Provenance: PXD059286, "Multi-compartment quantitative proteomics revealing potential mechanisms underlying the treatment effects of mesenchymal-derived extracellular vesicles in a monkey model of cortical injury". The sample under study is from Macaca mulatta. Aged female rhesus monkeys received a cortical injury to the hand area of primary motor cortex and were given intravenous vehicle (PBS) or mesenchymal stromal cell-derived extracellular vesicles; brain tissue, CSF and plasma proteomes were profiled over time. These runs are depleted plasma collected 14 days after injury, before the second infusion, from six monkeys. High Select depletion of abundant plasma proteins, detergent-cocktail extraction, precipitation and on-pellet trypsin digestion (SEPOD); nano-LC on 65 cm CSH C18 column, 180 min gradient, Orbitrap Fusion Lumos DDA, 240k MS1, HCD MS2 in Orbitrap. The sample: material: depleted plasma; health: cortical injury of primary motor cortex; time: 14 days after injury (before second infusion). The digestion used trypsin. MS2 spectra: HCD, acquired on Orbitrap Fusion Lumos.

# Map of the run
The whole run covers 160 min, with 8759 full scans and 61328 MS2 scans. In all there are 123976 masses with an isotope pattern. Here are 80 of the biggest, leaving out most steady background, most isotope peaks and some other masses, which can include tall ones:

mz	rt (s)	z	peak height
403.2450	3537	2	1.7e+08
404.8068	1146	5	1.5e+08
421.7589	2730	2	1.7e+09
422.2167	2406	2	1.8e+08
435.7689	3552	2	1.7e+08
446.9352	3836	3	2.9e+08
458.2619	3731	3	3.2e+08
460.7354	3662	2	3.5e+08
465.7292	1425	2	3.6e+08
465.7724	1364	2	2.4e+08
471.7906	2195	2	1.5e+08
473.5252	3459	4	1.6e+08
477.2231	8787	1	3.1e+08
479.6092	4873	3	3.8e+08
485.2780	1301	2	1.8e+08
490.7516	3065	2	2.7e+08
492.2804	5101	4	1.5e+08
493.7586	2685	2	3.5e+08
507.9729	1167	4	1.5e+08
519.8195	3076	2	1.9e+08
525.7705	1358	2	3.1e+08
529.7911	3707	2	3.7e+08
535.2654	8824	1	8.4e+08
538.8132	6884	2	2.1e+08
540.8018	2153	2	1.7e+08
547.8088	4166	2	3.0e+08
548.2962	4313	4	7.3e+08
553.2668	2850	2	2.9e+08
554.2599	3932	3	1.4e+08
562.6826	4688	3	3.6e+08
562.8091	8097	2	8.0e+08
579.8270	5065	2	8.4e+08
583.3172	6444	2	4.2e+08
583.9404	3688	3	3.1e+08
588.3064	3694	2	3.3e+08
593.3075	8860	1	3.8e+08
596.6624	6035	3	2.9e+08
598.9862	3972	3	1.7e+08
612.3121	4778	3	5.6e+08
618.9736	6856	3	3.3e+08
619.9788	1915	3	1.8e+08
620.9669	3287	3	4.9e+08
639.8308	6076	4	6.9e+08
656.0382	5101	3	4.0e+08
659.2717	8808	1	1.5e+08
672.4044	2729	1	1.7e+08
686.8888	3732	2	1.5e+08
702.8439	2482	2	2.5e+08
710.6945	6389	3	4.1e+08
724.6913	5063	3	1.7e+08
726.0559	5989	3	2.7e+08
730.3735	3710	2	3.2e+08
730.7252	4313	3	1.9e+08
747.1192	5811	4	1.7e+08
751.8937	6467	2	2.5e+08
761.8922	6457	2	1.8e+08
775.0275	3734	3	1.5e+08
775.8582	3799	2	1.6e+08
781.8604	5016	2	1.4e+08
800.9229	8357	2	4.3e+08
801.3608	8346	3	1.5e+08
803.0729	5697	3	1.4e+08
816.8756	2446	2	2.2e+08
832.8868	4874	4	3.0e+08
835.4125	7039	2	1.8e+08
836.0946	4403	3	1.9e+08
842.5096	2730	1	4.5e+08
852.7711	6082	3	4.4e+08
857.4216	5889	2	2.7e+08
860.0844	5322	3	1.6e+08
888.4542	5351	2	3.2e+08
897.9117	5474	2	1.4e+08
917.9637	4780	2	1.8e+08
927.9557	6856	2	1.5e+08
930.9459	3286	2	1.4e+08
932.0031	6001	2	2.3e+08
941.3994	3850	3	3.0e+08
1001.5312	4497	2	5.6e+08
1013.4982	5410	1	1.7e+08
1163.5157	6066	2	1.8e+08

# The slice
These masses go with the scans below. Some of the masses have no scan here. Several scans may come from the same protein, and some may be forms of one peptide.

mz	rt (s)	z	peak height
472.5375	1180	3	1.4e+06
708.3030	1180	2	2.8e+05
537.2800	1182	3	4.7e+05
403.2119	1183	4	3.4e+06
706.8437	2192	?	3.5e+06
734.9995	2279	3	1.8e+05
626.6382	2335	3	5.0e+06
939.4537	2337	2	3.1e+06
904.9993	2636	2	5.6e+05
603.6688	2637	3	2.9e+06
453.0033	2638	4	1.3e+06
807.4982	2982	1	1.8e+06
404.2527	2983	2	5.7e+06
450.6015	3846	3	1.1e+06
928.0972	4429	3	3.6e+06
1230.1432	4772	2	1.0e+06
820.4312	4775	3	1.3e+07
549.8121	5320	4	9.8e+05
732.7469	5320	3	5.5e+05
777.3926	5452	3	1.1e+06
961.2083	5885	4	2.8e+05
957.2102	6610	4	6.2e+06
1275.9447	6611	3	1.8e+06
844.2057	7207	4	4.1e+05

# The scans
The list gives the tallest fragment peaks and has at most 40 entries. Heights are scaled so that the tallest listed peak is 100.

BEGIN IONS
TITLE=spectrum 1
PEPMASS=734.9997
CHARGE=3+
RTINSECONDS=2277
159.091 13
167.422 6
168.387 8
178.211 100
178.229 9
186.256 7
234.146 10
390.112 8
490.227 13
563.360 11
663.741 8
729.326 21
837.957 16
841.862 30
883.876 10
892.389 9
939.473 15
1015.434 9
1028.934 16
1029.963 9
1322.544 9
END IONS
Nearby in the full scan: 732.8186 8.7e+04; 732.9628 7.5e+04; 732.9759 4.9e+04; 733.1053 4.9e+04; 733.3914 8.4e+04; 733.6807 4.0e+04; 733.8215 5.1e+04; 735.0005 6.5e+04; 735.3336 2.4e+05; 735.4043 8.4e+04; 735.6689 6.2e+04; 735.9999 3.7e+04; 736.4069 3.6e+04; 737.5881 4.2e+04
Rank 1: C[Carbamidomethyl]NDQDTRTSYRIGDTWSK, probability 0.90
Source protein: Fibronectin (FN1, G7N8U7)
Interpreted peaks: 159.091 [imm(W)] | 234.146 [y2] | 390.112 [b3] | 729.326 [p-NH3(3+)] | 841.862 [b14(2+)] | 883.876 [b15-NH3(2+)] | 892.389 [b15(2+)] | 1028.934 [b17(2+)]

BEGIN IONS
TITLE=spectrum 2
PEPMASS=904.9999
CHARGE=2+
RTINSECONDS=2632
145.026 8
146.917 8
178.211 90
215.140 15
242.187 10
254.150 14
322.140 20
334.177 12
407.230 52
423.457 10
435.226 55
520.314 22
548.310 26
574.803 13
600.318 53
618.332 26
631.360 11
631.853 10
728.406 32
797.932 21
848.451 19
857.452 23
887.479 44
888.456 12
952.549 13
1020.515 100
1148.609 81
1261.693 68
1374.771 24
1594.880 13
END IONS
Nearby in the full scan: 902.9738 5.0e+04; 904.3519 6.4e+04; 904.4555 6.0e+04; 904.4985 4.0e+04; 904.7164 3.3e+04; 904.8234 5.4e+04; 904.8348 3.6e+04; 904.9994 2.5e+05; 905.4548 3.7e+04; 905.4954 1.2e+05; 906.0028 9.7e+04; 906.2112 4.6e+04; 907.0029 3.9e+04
Rank 1: ITGYIIKYEKPGSSPR, probability 0.99
Source protein: Fibronectin (FN1, G7N8U7)
Interpreted peaks: 215.140 [b2] | 242.187 [int IK] | 254.150 [b3-H2O] | 322.140 [int TGY] | 334.177 [int GYI] | 407.230 [a4] | 435.226 [b4] | 520.314 [a5] | 548.310 [b5] | 574.803 [y10(2+)] | 600.318 [y6] | 631.360 [y11(2+)] | 728.406 [y7] | 797.932 [y14(2+)] | 848.451 [y15(2+)] | 857.452 [y8] | 952.549 [b8] | 1020.515 [y9] | 1148.609 [y10] | 1261.693 [y11] | 1374.771 [y12] | 1594.880 [y14]

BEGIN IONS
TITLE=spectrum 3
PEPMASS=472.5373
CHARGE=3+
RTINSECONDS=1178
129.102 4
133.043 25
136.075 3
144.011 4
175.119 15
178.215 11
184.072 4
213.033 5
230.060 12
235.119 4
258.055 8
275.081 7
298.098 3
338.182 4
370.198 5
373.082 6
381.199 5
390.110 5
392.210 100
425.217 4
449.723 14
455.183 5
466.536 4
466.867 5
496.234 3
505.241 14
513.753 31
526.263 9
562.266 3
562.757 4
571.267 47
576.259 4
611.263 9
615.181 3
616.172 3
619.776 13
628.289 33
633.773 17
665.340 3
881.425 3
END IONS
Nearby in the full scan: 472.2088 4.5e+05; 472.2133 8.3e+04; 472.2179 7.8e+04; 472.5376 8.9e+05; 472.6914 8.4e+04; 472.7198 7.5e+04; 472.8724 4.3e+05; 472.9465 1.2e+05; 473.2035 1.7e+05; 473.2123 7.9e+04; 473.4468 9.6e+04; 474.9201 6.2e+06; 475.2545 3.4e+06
Rank 1: C[Carbamidomethyl]NDQDTRTSYR, probability 0.99
Source protein: Fibronectin (FN1, G7N8U7)
Interpreted peaks: 133.043 [a1] | 136.075 [imm(Y)] | 175.119 [y1] | 258.055 [b2-NH3] | 275.081 [b2] | 338.182 [y2] | 373.082 [b3-NH3] | 390.110 [b3] | 392.210 [y6(2+)] | 425.217 [y3] | 449.723 [y7(2+)] | 466.536 [p-H2O(3+)] | 466.867 [p-NH3(3+)] | 505.241 [y8-NH3(2+)] | 513.753 [y8(2+)] | 526.263 [y4] | 562.266 [y9-H2O(2+)] | 562.757 [y9-NH3(2+)] | 571.267 [y9(2+)] | 615.181 [b5-H2O] | 616.172 [b5-NH3] | 619.776 [y10-NH3(2+)] | 628.289 [y10(2+)] | 665.340 [y5-NH3]

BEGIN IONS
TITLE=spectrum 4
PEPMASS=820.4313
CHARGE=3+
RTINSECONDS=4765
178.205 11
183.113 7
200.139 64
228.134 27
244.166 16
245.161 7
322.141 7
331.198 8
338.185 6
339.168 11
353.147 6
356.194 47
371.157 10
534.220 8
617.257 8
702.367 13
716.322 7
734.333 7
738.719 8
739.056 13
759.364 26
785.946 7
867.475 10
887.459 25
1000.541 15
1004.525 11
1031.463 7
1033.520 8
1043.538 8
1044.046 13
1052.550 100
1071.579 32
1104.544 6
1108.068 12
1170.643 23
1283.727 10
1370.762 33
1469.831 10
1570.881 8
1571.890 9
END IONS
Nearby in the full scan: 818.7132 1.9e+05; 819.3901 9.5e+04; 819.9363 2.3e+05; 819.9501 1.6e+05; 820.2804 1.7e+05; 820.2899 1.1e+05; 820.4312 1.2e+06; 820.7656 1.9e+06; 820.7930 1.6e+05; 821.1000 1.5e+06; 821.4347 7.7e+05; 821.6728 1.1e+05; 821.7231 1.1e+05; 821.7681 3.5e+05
Rank 1: NLQPGSEYTVSLVAIKGNQESPK, probability 0.99
Source protein: Fibronectin (FN1, G7N8U7)
Interpreted peaks: 200.139 [a2] | 228.134 [b2] | 244.166 [y2] | 331.198 [y3] | 338.185 [b3-H2O] | 339.168 [b3-NH3] | 356.194 [b3] | 371.157 [int PGSE] | 534.220 [int PGSEY] | 759.364 [y7] | 785.946 [y15(2+)] | 867.475 [y16(2+)] | 887.459 [y8] | 1000.541 [y9] | 1043.538 [y20-H2O(2+)] | 1044.046 [y20-NH3(2+)] | 1052.550 [y20(2+)] | 1071.579 [y10] | 1108.068 [y21-NH3(2+)] | 1170.643 [y11] | 1283.727 [y12] | 1370.762 [y13] | 1469.831 [y14] | 1570.881 [y15] | 1571.890 [y15 isotope]

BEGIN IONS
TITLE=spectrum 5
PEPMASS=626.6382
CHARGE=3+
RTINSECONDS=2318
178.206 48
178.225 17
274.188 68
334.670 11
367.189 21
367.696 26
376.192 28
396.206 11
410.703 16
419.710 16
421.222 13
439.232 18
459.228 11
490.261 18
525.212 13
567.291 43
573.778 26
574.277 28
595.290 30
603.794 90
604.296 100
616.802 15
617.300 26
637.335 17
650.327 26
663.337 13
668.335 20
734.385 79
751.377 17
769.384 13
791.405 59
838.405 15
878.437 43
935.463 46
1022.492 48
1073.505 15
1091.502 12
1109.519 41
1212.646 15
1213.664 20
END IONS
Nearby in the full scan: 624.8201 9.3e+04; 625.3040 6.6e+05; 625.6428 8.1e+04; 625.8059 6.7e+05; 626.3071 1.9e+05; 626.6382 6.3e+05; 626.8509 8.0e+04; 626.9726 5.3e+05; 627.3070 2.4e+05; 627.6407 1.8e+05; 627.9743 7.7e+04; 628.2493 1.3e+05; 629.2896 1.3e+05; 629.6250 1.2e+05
Rank 1: HTTVQTTSSGSGPFTDVR, probability 0.99
Source protein: Fibronectin (FN1, G7N8U7)
Interpreted peaks: 274.188 [y2] | 334.670 [b6(2+)] | 367.696 [y6(2+)] | 376.192 [b7-H2O(2+)] | 396.206 [y7(2+)] | 419.710 [b8-H2O(2+)] | 421.222 [b4-H2O] | 439.232 [b4] | 459.228 [y9-H2O(2+)] | 490.261 [y4] | 567.291 [b5] | 637.335 [y5] | 650.327 [b6-H2O] | 668.335 [b6] | 734.385 [y6] | 751.377 [b7-H2O] | 769.384 [b7] | 791.405 [y7] | 838.405 [b8-H2O] | 878.437 [y8] | 935.463 [y9] | 1022.492 [y10] | 1091.502 [y11-H2O] | 1109.519 [y11]

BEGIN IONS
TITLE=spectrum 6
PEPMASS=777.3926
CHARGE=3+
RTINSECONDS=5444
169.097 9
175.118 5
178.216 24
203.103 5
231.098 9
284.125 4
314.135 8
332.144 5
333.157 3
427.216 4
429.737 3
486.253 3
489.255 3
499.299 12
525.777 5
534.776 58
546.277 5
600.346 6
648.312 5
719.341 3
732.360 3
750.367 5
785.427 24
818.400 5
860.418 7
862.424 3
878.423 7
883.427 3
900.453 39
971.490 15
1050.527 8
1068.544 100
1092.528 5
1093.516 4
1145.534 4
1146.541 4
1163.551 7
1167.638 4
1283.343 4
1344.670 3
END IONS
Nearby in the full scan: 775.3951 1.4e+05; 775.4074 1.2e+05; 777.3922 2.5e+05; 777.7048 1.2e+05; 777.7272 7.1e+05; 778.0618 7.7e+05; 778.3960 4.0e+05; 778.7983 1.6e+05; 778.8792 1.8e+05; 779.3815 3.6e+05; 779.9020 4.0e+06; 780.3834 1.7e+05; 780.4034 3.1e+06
Rank 1: TETITGFQVDAVPAN[Deamidated]GQTPVQR, probability 0.99
Source protein: Fibronectin (FN1, G7N8U7)
Interpreted peaks: 169.097 [int PA] | 175.118 [y1] | 203.103 [a2] | 231.098 [b2] | 284.125 [int PAN[Deamidated]] | 314.135 [b3-H2O] | 332.144 [b3] | 333.157 [int GFQ] | 427.216 [b4-H2O] | 486.253 [y9(2+)] | 499.299 [y4] | 534.776 [y10(2+)] | 546.277 [b5] | 600.346 [y5] | 732.360 [b7-H2O] | 750.367 [b7] | 785.427 [y7] | 860.418 [b8-H2O] | 878.423 [b8] | 883.427 [y8-NH3] | 900.453 [y8] | 971.490 [y9] | 1068.544 [y10] | 1092.528 [b10] | 1146.541 [b11-NH3] | 1163.551 [b11]

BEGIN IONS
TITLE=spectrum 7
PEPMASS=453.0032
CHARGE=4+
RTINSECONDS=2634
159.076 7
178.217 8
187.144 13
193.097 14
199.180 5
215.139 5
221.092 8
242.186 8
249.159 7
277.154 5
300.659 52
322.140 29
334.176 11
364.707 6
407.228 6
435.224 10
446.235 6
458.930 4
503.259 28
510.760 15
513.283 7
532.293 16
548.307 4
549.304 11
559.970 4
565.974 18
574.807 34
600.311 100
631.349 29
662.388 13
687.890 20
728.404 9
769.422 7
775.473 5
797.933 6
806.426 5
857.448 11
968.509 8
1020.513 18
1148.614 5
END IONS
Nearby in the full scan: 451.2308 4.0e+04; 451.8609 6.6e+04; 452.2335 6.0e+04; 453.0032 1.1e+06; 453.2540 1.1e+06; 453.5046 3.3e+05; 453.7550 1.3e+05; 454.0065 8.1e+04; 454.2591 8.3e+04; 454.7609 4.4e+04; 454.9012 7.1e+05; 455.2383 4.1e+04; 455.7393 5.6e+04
Same neutral mass as scan 2, at another charge and at about the same time. The peaks in common include that scan's y6, y7, y8, y9, y10, y10(2+), y11(2+) and y14(2+).
Rank 1: ITGYIIKYEKPGSSPR, probability 0.99
Source protein: Fibronectin (FN1, G7N8U7)
Interpreted peaks: 159.076 [int TG] | 187.144 [a2] | 193.097 [int GY-CO] | 215.139 [b2] | 221.092 [int GY] | 242.186 [int IK] | 249.159 [int YI-CO] | 277.154 [int YI] | 300.659 [y6(2+)] | 322.140 [int TGY] | 334.176 [int GYI] | 364.707 [y7(2+)] | 407.228 [a4] | 435.224 [b4] | 446.235 [y4] | 458.930 [y12(3+)] | 503.259 [y5] | 510.760 [y9(2+)] | 513.283 [b14(3+)] | 532.293 [y14(3+)] | 548.307 [b5] | 549.304 [int KYEK] | 565.974 [y15(3+)] | 574.807 [y10(2+)] | 600.311 [y6] | 631.349 [y11(2+)] | 687.890 [y12(2+)] | 728.404 [y7] | 769.422 [b14(2+)] | 797.933 [y14(2+)] | 857.448 [y8] | 1020.513 [y9] | 1148.614 [y10]

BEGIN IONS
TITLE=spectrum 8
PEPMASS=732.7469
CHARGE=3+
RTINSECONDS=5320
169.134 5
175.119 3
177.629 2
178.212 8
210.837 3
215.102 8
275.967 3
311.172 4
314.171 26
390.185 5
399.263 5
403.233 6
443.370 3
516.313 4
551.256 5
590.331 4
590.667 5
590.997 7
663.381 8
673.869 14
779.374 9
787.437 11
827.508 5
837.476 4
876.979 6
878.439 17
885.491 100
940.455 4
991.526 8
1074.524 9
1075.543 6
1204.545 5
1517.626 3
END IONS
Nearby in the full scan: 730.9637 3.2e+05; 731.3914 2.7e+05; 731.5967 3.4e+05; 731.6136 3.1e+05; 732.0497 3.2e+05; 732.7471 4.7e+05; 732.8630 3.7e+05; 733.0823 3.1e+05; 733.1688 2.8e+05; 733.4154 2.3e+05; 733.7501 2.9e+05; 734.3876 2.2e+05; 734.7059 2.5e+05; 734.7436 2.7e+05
Rank 1: VDVIPVNLPGEHGQRLPISR, probability 0.90
Source protein: Fibronectin (FN1, G7N8U7)
Interpreted peaks: 175.119 [y1] | 215.102 [b2] | 311.172 [int PVN] | 314.171 [b3] | 673.869 [y12(2+)] | 787.437 [y14(2+)] | 876.979 [y16-NH3(2+)] | 885.491 [y16(2+)]

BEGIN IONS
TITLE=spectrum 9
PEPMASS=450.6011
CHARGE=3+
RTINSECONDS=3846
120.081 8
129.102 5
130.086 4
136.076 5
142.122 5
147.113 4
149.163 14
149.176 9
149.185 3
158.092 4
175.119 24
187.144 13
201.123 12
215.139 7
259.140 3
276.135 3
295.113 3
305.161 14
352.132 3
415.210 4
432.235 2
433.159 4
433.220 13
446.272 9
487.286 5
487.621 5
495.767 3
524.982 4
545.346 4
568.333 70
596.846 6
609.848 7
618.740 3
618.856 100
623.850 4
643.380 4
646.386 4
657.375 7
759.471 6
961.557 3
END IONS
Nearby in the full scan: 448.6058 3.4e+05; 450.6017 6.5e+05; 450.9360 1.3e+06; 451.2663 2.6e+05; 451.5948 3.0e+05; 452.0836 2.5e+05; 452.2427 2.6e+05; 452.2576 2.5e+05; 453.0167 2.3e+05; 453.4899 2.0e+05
Rank 1: ITGYRLTVGLTR, probability 0.99
Source protein: Fibronectin (FN1, G7N8U7)
Interpreted peaks: 136.076 [imm(Y)] | 158.092 [y1-NH3] | 175.119 [y1] | 187.144 [a2] | 201.123 [int TV] | 215.139 [b2] | 259.140 [y2-NH3] | 446.272 [y4] | 545.346 [y5] | 568.333 [y10(2+)] | 609.848 [y11-H2O(2+)] | 618.856 [y11(2+)] | 646.386 [y6] | 759.471 [y7]

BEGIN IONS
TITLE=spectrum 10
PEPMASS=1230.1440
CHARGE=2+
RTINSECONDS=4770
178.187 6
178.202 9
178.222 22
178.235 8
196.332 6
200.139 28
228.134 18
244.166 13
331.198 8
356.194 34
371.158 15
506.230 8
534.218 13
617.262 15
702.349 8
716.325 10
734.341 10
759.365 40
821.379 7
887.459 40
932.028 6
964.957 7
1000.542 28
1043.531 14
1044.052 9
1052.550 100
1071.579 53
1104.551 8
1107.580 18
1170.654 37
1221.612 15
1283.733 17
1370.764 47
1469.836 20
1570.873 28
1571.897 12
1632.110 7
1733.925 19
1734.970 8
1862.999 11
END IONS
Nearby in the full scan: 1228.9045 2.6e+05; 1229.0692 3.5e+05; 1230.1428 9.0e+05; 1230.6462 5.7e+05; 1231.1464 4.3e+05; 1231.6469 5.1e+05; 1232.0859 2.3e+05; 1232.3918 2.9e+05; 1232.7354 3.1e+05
Same neutral mass as scan 4, in a different charge state and at about the same time. The peaks in common include that scan's y9, y10, y11, y12, y13, y14, y15 and y20(2+).
Rank 1: NLQPGSEYTVSLVAIKGNQESPK, probability 0.99
Source protein: Fibronectin (FN1, G7N8U7)
Interpreted peaks: 200.139 [a2] | 228.134 [b2] | 244.166 [y2] | 331.198 [y3] | 356.194 [b3] | 371.158 [int PGSE] | 534.218 [int PGSEY] | 702.349 [y6] | 759.365 [y7] | 887.459 [y8] | 1000.542 [y9] | 1052.550 [y20(2+)] | 1071.579 [y10] | 1107.580 [y21-H2O(2+)] | 1170.654 [y11] | 1283.733 [y12] | 1370.764 [y13] | 1469.836 [y14] | 1570.873 [y15] | 1862.999 [y17]

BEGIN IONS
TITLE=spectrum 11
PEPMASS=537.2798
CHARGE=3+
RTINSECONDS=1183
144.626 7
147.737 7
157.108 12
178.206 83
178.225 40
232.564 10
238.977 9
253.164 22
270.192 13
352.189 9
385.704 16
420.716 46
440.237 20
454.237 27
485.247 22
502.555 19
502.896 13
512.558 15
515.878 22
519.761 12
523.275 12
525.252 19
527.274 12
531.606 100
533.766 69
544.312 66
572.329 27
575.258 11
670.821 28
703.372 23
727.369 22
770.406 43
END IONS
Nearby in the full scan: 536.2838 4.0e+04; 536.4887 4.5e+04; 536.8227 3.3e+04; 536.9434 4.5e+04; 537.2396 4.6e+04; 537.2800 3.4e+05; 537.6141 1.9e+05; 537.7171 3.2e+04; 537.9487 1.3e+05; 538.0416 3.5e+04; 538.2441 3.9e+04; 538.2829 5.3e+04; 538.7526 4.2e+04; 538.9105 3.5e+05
Rank 1: IRHHPEHMSGRPR, probability 0.99
Source protein: Fibronectin (FN1, G7N8U7)
Interpreted peaks: 157.108 [y1-H2O] | 253.164 [b2-NH3] | 270.192 [b2] | 352.189 [y6(2+)] | 385.704 [b6(2+)] | 420.716 [y7(2+)] | 454.237 [b7(2+)] | 485.247 [y8(2+)] | 519.761 [b8(2+)] | 525.252 [y9-NH3(2+)] | 527.274 [b4-NH3] | 531.606 [p-NH3(3+)] | 533.766 [y9(2+)] | 544.312 [b4] | 572.329 [y5] | 670.821 [y11(2+)] | 703.372 [y6] | 770.406 [b6]

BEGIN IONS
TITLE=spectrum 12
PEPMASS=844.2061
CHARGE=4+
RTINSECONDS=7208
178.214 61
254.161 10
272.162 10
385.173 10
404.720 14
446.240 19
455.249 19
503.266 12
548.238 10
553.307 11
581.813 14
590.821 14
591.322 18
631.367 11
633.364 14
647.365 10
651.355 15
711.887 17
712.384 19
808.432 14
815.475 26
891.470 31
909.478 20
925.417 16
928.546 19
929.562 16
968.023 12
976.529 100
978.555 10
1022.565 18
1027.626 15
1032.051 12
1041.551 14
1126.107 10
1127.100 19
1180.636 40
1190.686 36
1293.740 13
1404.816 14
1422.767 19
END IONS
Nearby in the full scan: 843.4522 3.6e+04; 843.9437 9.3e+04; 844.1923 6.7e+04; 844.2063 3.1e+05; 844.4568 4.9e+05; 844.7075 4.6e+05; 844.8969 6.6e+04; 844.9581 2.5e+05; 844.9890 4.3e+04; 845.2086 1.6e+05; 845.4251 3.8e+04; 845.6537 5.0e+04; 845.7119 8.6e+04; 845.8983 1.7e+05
Rank 1: PRPGVTEATITGLEPGTEYTIYVIALKNNQK, probability 0.90
Source protein: Fibronectin (FN1, G7N8U7)
Interpreted peaks: 254.161 [b2] | 272.162 [int ITG] | 385.173 [int EPGT] | 404.720 [b8(2+)] | 446.240 [b9-H2O(2+)] | 455.249 [b9(2+)] | 503.266 [y4] | 548.238 [int PGTEY] | 553.307 [b11-H2O(2+)] | 581.813 [b12-H2O(2+)] | 590.821 [b12(2+)] | 591.322 [b6-NH3] | 647.365 [b13(2+)] | 651.355 [y17(3+)] | 711.887 [b14(2+)] | 712.384 [b14(2+) isotope] | 808.432 [b8] | 815.475 [y7] | 891.470 [b9-H2O] | 909.478 [b9] | 928.546 [y8] | 968.023 [y17-NH3(2+)] | 976.529 [y17(2+)] | 1022.565 [b10] | 1027.626 [y9] | 1032.051 [y18-H2O(2+)] | 1126.107 [y20(2+)] | 1180.636 [b12] | 1190.686 [y10] | 1404.816 [y12] | 1422.767 [b14]

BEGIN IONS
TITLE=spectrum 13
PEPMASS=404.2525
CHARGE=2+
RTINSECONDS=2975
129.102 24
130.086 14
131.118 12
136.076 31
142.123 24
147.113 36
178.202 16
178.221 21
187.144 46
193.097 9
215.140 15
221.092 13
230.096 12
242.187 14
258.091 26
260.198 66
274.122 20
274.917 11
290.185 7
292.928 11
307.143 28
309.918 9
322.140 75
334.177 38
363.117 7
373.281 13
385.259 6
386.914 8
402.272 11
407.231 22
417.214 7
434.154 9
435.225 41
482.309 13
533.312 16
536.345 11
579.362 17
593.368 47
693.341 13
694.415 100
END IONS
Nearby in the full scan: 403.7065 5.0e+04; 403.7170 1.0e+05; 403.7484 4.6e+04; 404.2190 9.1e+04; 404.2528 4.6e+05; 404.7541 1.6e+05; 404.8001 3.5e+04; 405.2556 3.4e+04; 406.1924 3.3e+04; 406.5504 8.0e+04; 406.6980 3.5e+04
Against scan 2, the neutral mass is about 1001.49 Da lighter. Recurring here: that scan's b2 and b4. Shifted by that mass: that scan's y10 to 147.113 (y1 here), y11 to 260.198 (y2 here), y12 to 373.281 (y3 here).
Rank 1: ITGYIIK, probability 0.95
Source protein: Fibronectin (FN1, G7N8U7)
Interpreted peaks: 129.102 [y1-H2O] | 130.086 [y1-NH3] | 136.076 [imm(Y)] | 147.113 [y1] | 187.144 [a2] | 193.097 [int GY-CO] | 215.140 [b2] | 221.092 [int GY] | 242.187 [y2-H2O] | 260.198 [y2] | 322.140 [int TGY] | 334.177 [int GYI] | 373.281 [y3] | 407.231 [a4] | 417.214 [b4-H2O] | 435.225 [b4] | 536.345 [y4] | 593.368 [y5] | 694.415 [y6]

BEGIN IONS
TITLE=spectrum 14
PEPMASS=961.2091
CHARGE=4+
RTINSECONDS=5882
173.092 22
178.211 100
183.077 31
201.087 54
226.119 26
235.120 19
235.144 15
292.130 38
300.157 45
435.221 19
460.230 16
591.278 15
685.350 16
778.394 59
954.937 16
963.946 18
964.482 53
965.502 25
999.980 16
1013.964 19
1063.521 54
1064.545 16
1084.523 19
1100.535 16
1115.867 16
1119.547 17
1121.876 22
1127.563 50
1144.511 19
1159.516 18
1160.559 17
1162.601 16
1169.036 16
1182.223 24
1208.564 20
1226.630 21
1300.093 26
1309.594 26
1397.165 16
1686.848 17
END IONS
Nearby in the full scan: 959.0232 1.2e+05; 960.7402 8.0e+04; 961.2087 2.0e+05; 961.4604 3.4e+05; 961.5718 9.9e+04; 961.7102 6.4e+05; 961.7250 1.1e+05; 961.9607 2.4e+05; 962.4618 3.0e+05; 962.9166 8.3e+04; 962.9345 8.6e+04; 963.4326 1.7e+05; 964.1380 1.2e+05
Rank 1: EAVYQPQPHPQPAPYGHC[Carbamidomethyl]VTDSGVVYSVGM[Oxidation]QWLK, probability 0.60
Source protein: Fibronectin (FN1, G7N8U7), if the peptide is right
Interpreted peaks: 173.092 [a2] | 183.077 [b2-H2O] | 201.087 [b2] | 300.157 [b3] | 460.230 [int PQPH] | 591.278 [b5] | 778.394 [y6] | 1084.523 [y29(3+)] | 1127.563 [y9] | 1226.630 [y10] | 1300.093 [b24-NH3(2+)]

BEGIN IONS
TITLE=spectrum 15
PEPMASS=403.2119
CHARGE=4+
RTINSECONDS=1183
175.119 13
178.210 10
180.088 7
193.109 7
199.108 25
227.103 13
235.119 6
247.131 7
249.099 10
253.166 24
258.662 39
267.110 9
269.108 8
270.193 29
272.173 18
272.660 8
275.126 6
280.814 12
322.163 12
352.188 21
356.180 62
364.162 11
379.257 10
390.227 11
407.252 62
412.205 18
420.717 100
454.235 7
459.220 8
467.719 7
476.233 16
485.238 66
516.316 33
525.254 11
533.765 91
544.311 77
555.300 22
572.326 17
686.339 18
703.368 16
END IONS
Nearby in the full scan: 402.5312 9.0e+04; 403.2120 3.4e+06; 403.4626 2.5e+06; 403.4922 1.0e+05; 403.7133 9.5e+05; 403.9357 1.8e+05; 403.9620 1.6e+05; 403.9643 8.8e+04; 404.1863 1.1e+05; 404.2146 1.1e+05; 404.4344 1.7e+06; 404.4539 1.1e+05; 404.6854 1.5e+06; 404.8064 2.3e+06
The same neutral mass as scan 11, at another charge and at about the same time. Shared peaks include that scan's b4, b7(2+), y5, y6, y6(2+), y7(2+), y8(2+) and y9(2+).
Rank 1: IRHHPEHMSGRPR, probability 0.99
Source protein: Fibronectin (FN1, G7N8U7)
Interpreted peaks: 175.119 [y1] | 199.108 [int PE-CO] | 227.103 [int PE] | 235.119 [int HP] | 247.131 [int HH-CO] | 249.099 [int EH-H2O] | 253.166 [b2-NH3] | 267.110 [int EH] | 269.108 [int HM] | 270.193 [b2] | 272.173 [y2] | 272.660 [b4(2+)] | 275.126 [int HH] | 280.814 [y7(3+)] | 352.188 [y6(2+)] | 356.180 [y9(3+)] | 364.162 [int HPE] | 379.257 [a3] | 390.227 [b3-NH3] | 407.252 [b3] | 412.205 [y7-NH3(2+)] | 420.717 [y7(2+)] | 454.235 [b7(2+)] | 476.233 [y8-H2O(2+)] | 485.238 [y8(2+)] | 516.316 [a4] | 525.254 [y9-NH3(2+)] | 533.765 [y9(2+)] | 544.311 [b4] | 555.300 [y5-NH3] | 572.326 [y5] | 686.339 [y6-NH3] | 703.368 [y6]

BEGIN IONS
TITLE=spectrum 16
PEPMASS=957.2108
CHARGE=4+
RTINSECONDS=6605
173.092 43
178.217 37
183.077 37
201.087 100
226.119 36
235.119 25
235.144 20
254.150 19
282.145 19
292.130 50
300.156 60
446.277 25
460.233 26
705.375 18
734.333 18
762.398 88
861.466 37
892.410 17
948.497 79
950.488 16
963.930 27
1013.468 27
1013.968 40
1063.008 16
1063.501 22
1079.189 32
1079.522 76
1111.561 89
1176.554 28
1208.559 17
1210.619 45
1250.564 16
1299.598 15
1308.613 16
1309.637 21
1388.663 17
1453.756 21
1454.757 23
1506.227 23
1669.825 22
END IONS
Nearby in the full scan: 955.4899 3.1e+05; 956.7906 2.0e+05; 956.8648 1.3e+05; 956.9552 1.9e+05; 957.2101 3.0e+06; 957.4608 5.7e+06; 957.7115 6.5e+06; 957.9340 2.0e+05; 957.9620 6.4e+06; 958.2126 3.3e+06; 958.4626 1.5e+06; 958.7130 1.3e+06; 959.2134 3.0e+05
Rank 1: EAVYQPQPHPQPAPYGHC[Carbamidomethyl]VTDSGVVYSVGMQWLK, probability 0.90
Source protein: Fibronectin (FN1, G7N8U7)
Interpreted peaks: 173.092 [a2] | 183.077 [b2-H2O] | 201.087 [b2] | 226.119 [int QP] | 235.119 [int PH] | 282.145 [b3-H2O] | 292.130 [int YQ] | 300.156 [b3] | 446.277 [y3] | 460.233 [int PQPH] | 705.375 [y5] | 762.398 [y6] | 861.466 [y7] | 948.497 [y8] | 1079.189 [y29(3+)] | 1079.522 [y29(3+) isotope] | 1111.561 [y9] | 1210.619 [y10] | 1250.564 [b23-NH3(2+)] | 1299.598 [b24-H2O(2+)] | 1308.613 [b24(2+)] | 1388.663 [y25(2+)] | 1453.756 [y13] | 1454.757 [y13 isotope] | 1669.825 [y15]

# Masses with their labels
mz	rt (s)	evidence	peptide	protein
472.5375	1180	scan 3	C[Carbamidomethyl]NDQDTRTSYR	FN1
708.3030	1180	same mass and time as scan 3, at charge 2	C[Carbamidomethyl]NDQDTRTSYR	FN1
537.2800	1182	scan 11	IRHHPEHMSGRPR	FN1
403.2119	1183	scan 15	IRHHPEHMSGRPR	FN1
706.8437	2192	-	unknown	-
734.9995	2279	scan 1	C[Carbamidomethyl]NDQDTRTSYRIGDTWSK	FN1
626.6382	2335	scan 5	HTTVQTTSSGSGPFTDVR	FN1
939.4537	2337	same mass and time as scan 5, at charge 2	HTTVQTTSSGSGPFTDVR	FN1
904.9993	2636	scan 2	ITGYIIKYEKPGSSPR	FN1
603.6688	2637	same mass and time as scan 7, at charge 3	ITGYIIKYEKPGSSPR	FN1
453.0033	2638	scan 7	ITGYIIKYEKPGSSPR	FN1
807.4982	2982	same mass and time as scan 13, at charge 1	ITGYIIK	FN1
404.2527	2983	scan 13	ITGYIIK	FN1
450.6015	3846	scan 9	ITGYRLTVGLTR	FN1
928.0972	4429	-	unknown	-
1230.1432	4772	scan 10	NLQPGSEYTVSLVAIKGNQESPK	FN1
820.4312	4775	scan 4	NLQPGSEYTVSLVAIKGNQESPK	FN1
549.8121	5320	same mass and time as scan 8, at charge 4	VDVIPVNLPGEHGQRLPISR	FN1
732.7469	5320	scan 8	VDVIPVNLPGEHGQRLPISR	FN1
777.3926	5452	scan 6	TETITGFQVDAVPAN[Deamidated]GQTPVQR	FN1
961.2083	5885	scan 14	EAVYQPQPHPQPAPYGHC[Carbamidomethyl]VTDSGVVYSVGM[Oxidation]QWLK (uncertain)	FN1, if the peptide is right
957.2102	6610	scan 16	EAVYQPQPHPQPAPYGHC[Carbamidomethyl]VTDSGVVYSVGMQWLK	FN1
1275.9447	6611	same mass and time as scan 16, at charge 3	EAVYQPQPHPQPAPYGHC[Carbamidomethyl]VTDSGVVYSVGMQWLK	FN1
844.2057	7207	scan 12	PRPGVTEATITGLEPGTEYTIYVIALKNNQK	FN1

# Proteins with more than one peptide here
- Scans 1, 2, 3, 4, 5, 6, 7, 8, 9, 10, 11, 12, 13, 15 and 16: 12 peptides of Fibronectin (FN1, G7N8U7). These scans cover residues 231-248, 273-324, 939-958, 1024-1035, 1055-1077, 1481-1493, 1929-1950, 2021-2036 and 2042-2072 of its 2477 residues. Scan 14 may belong here too.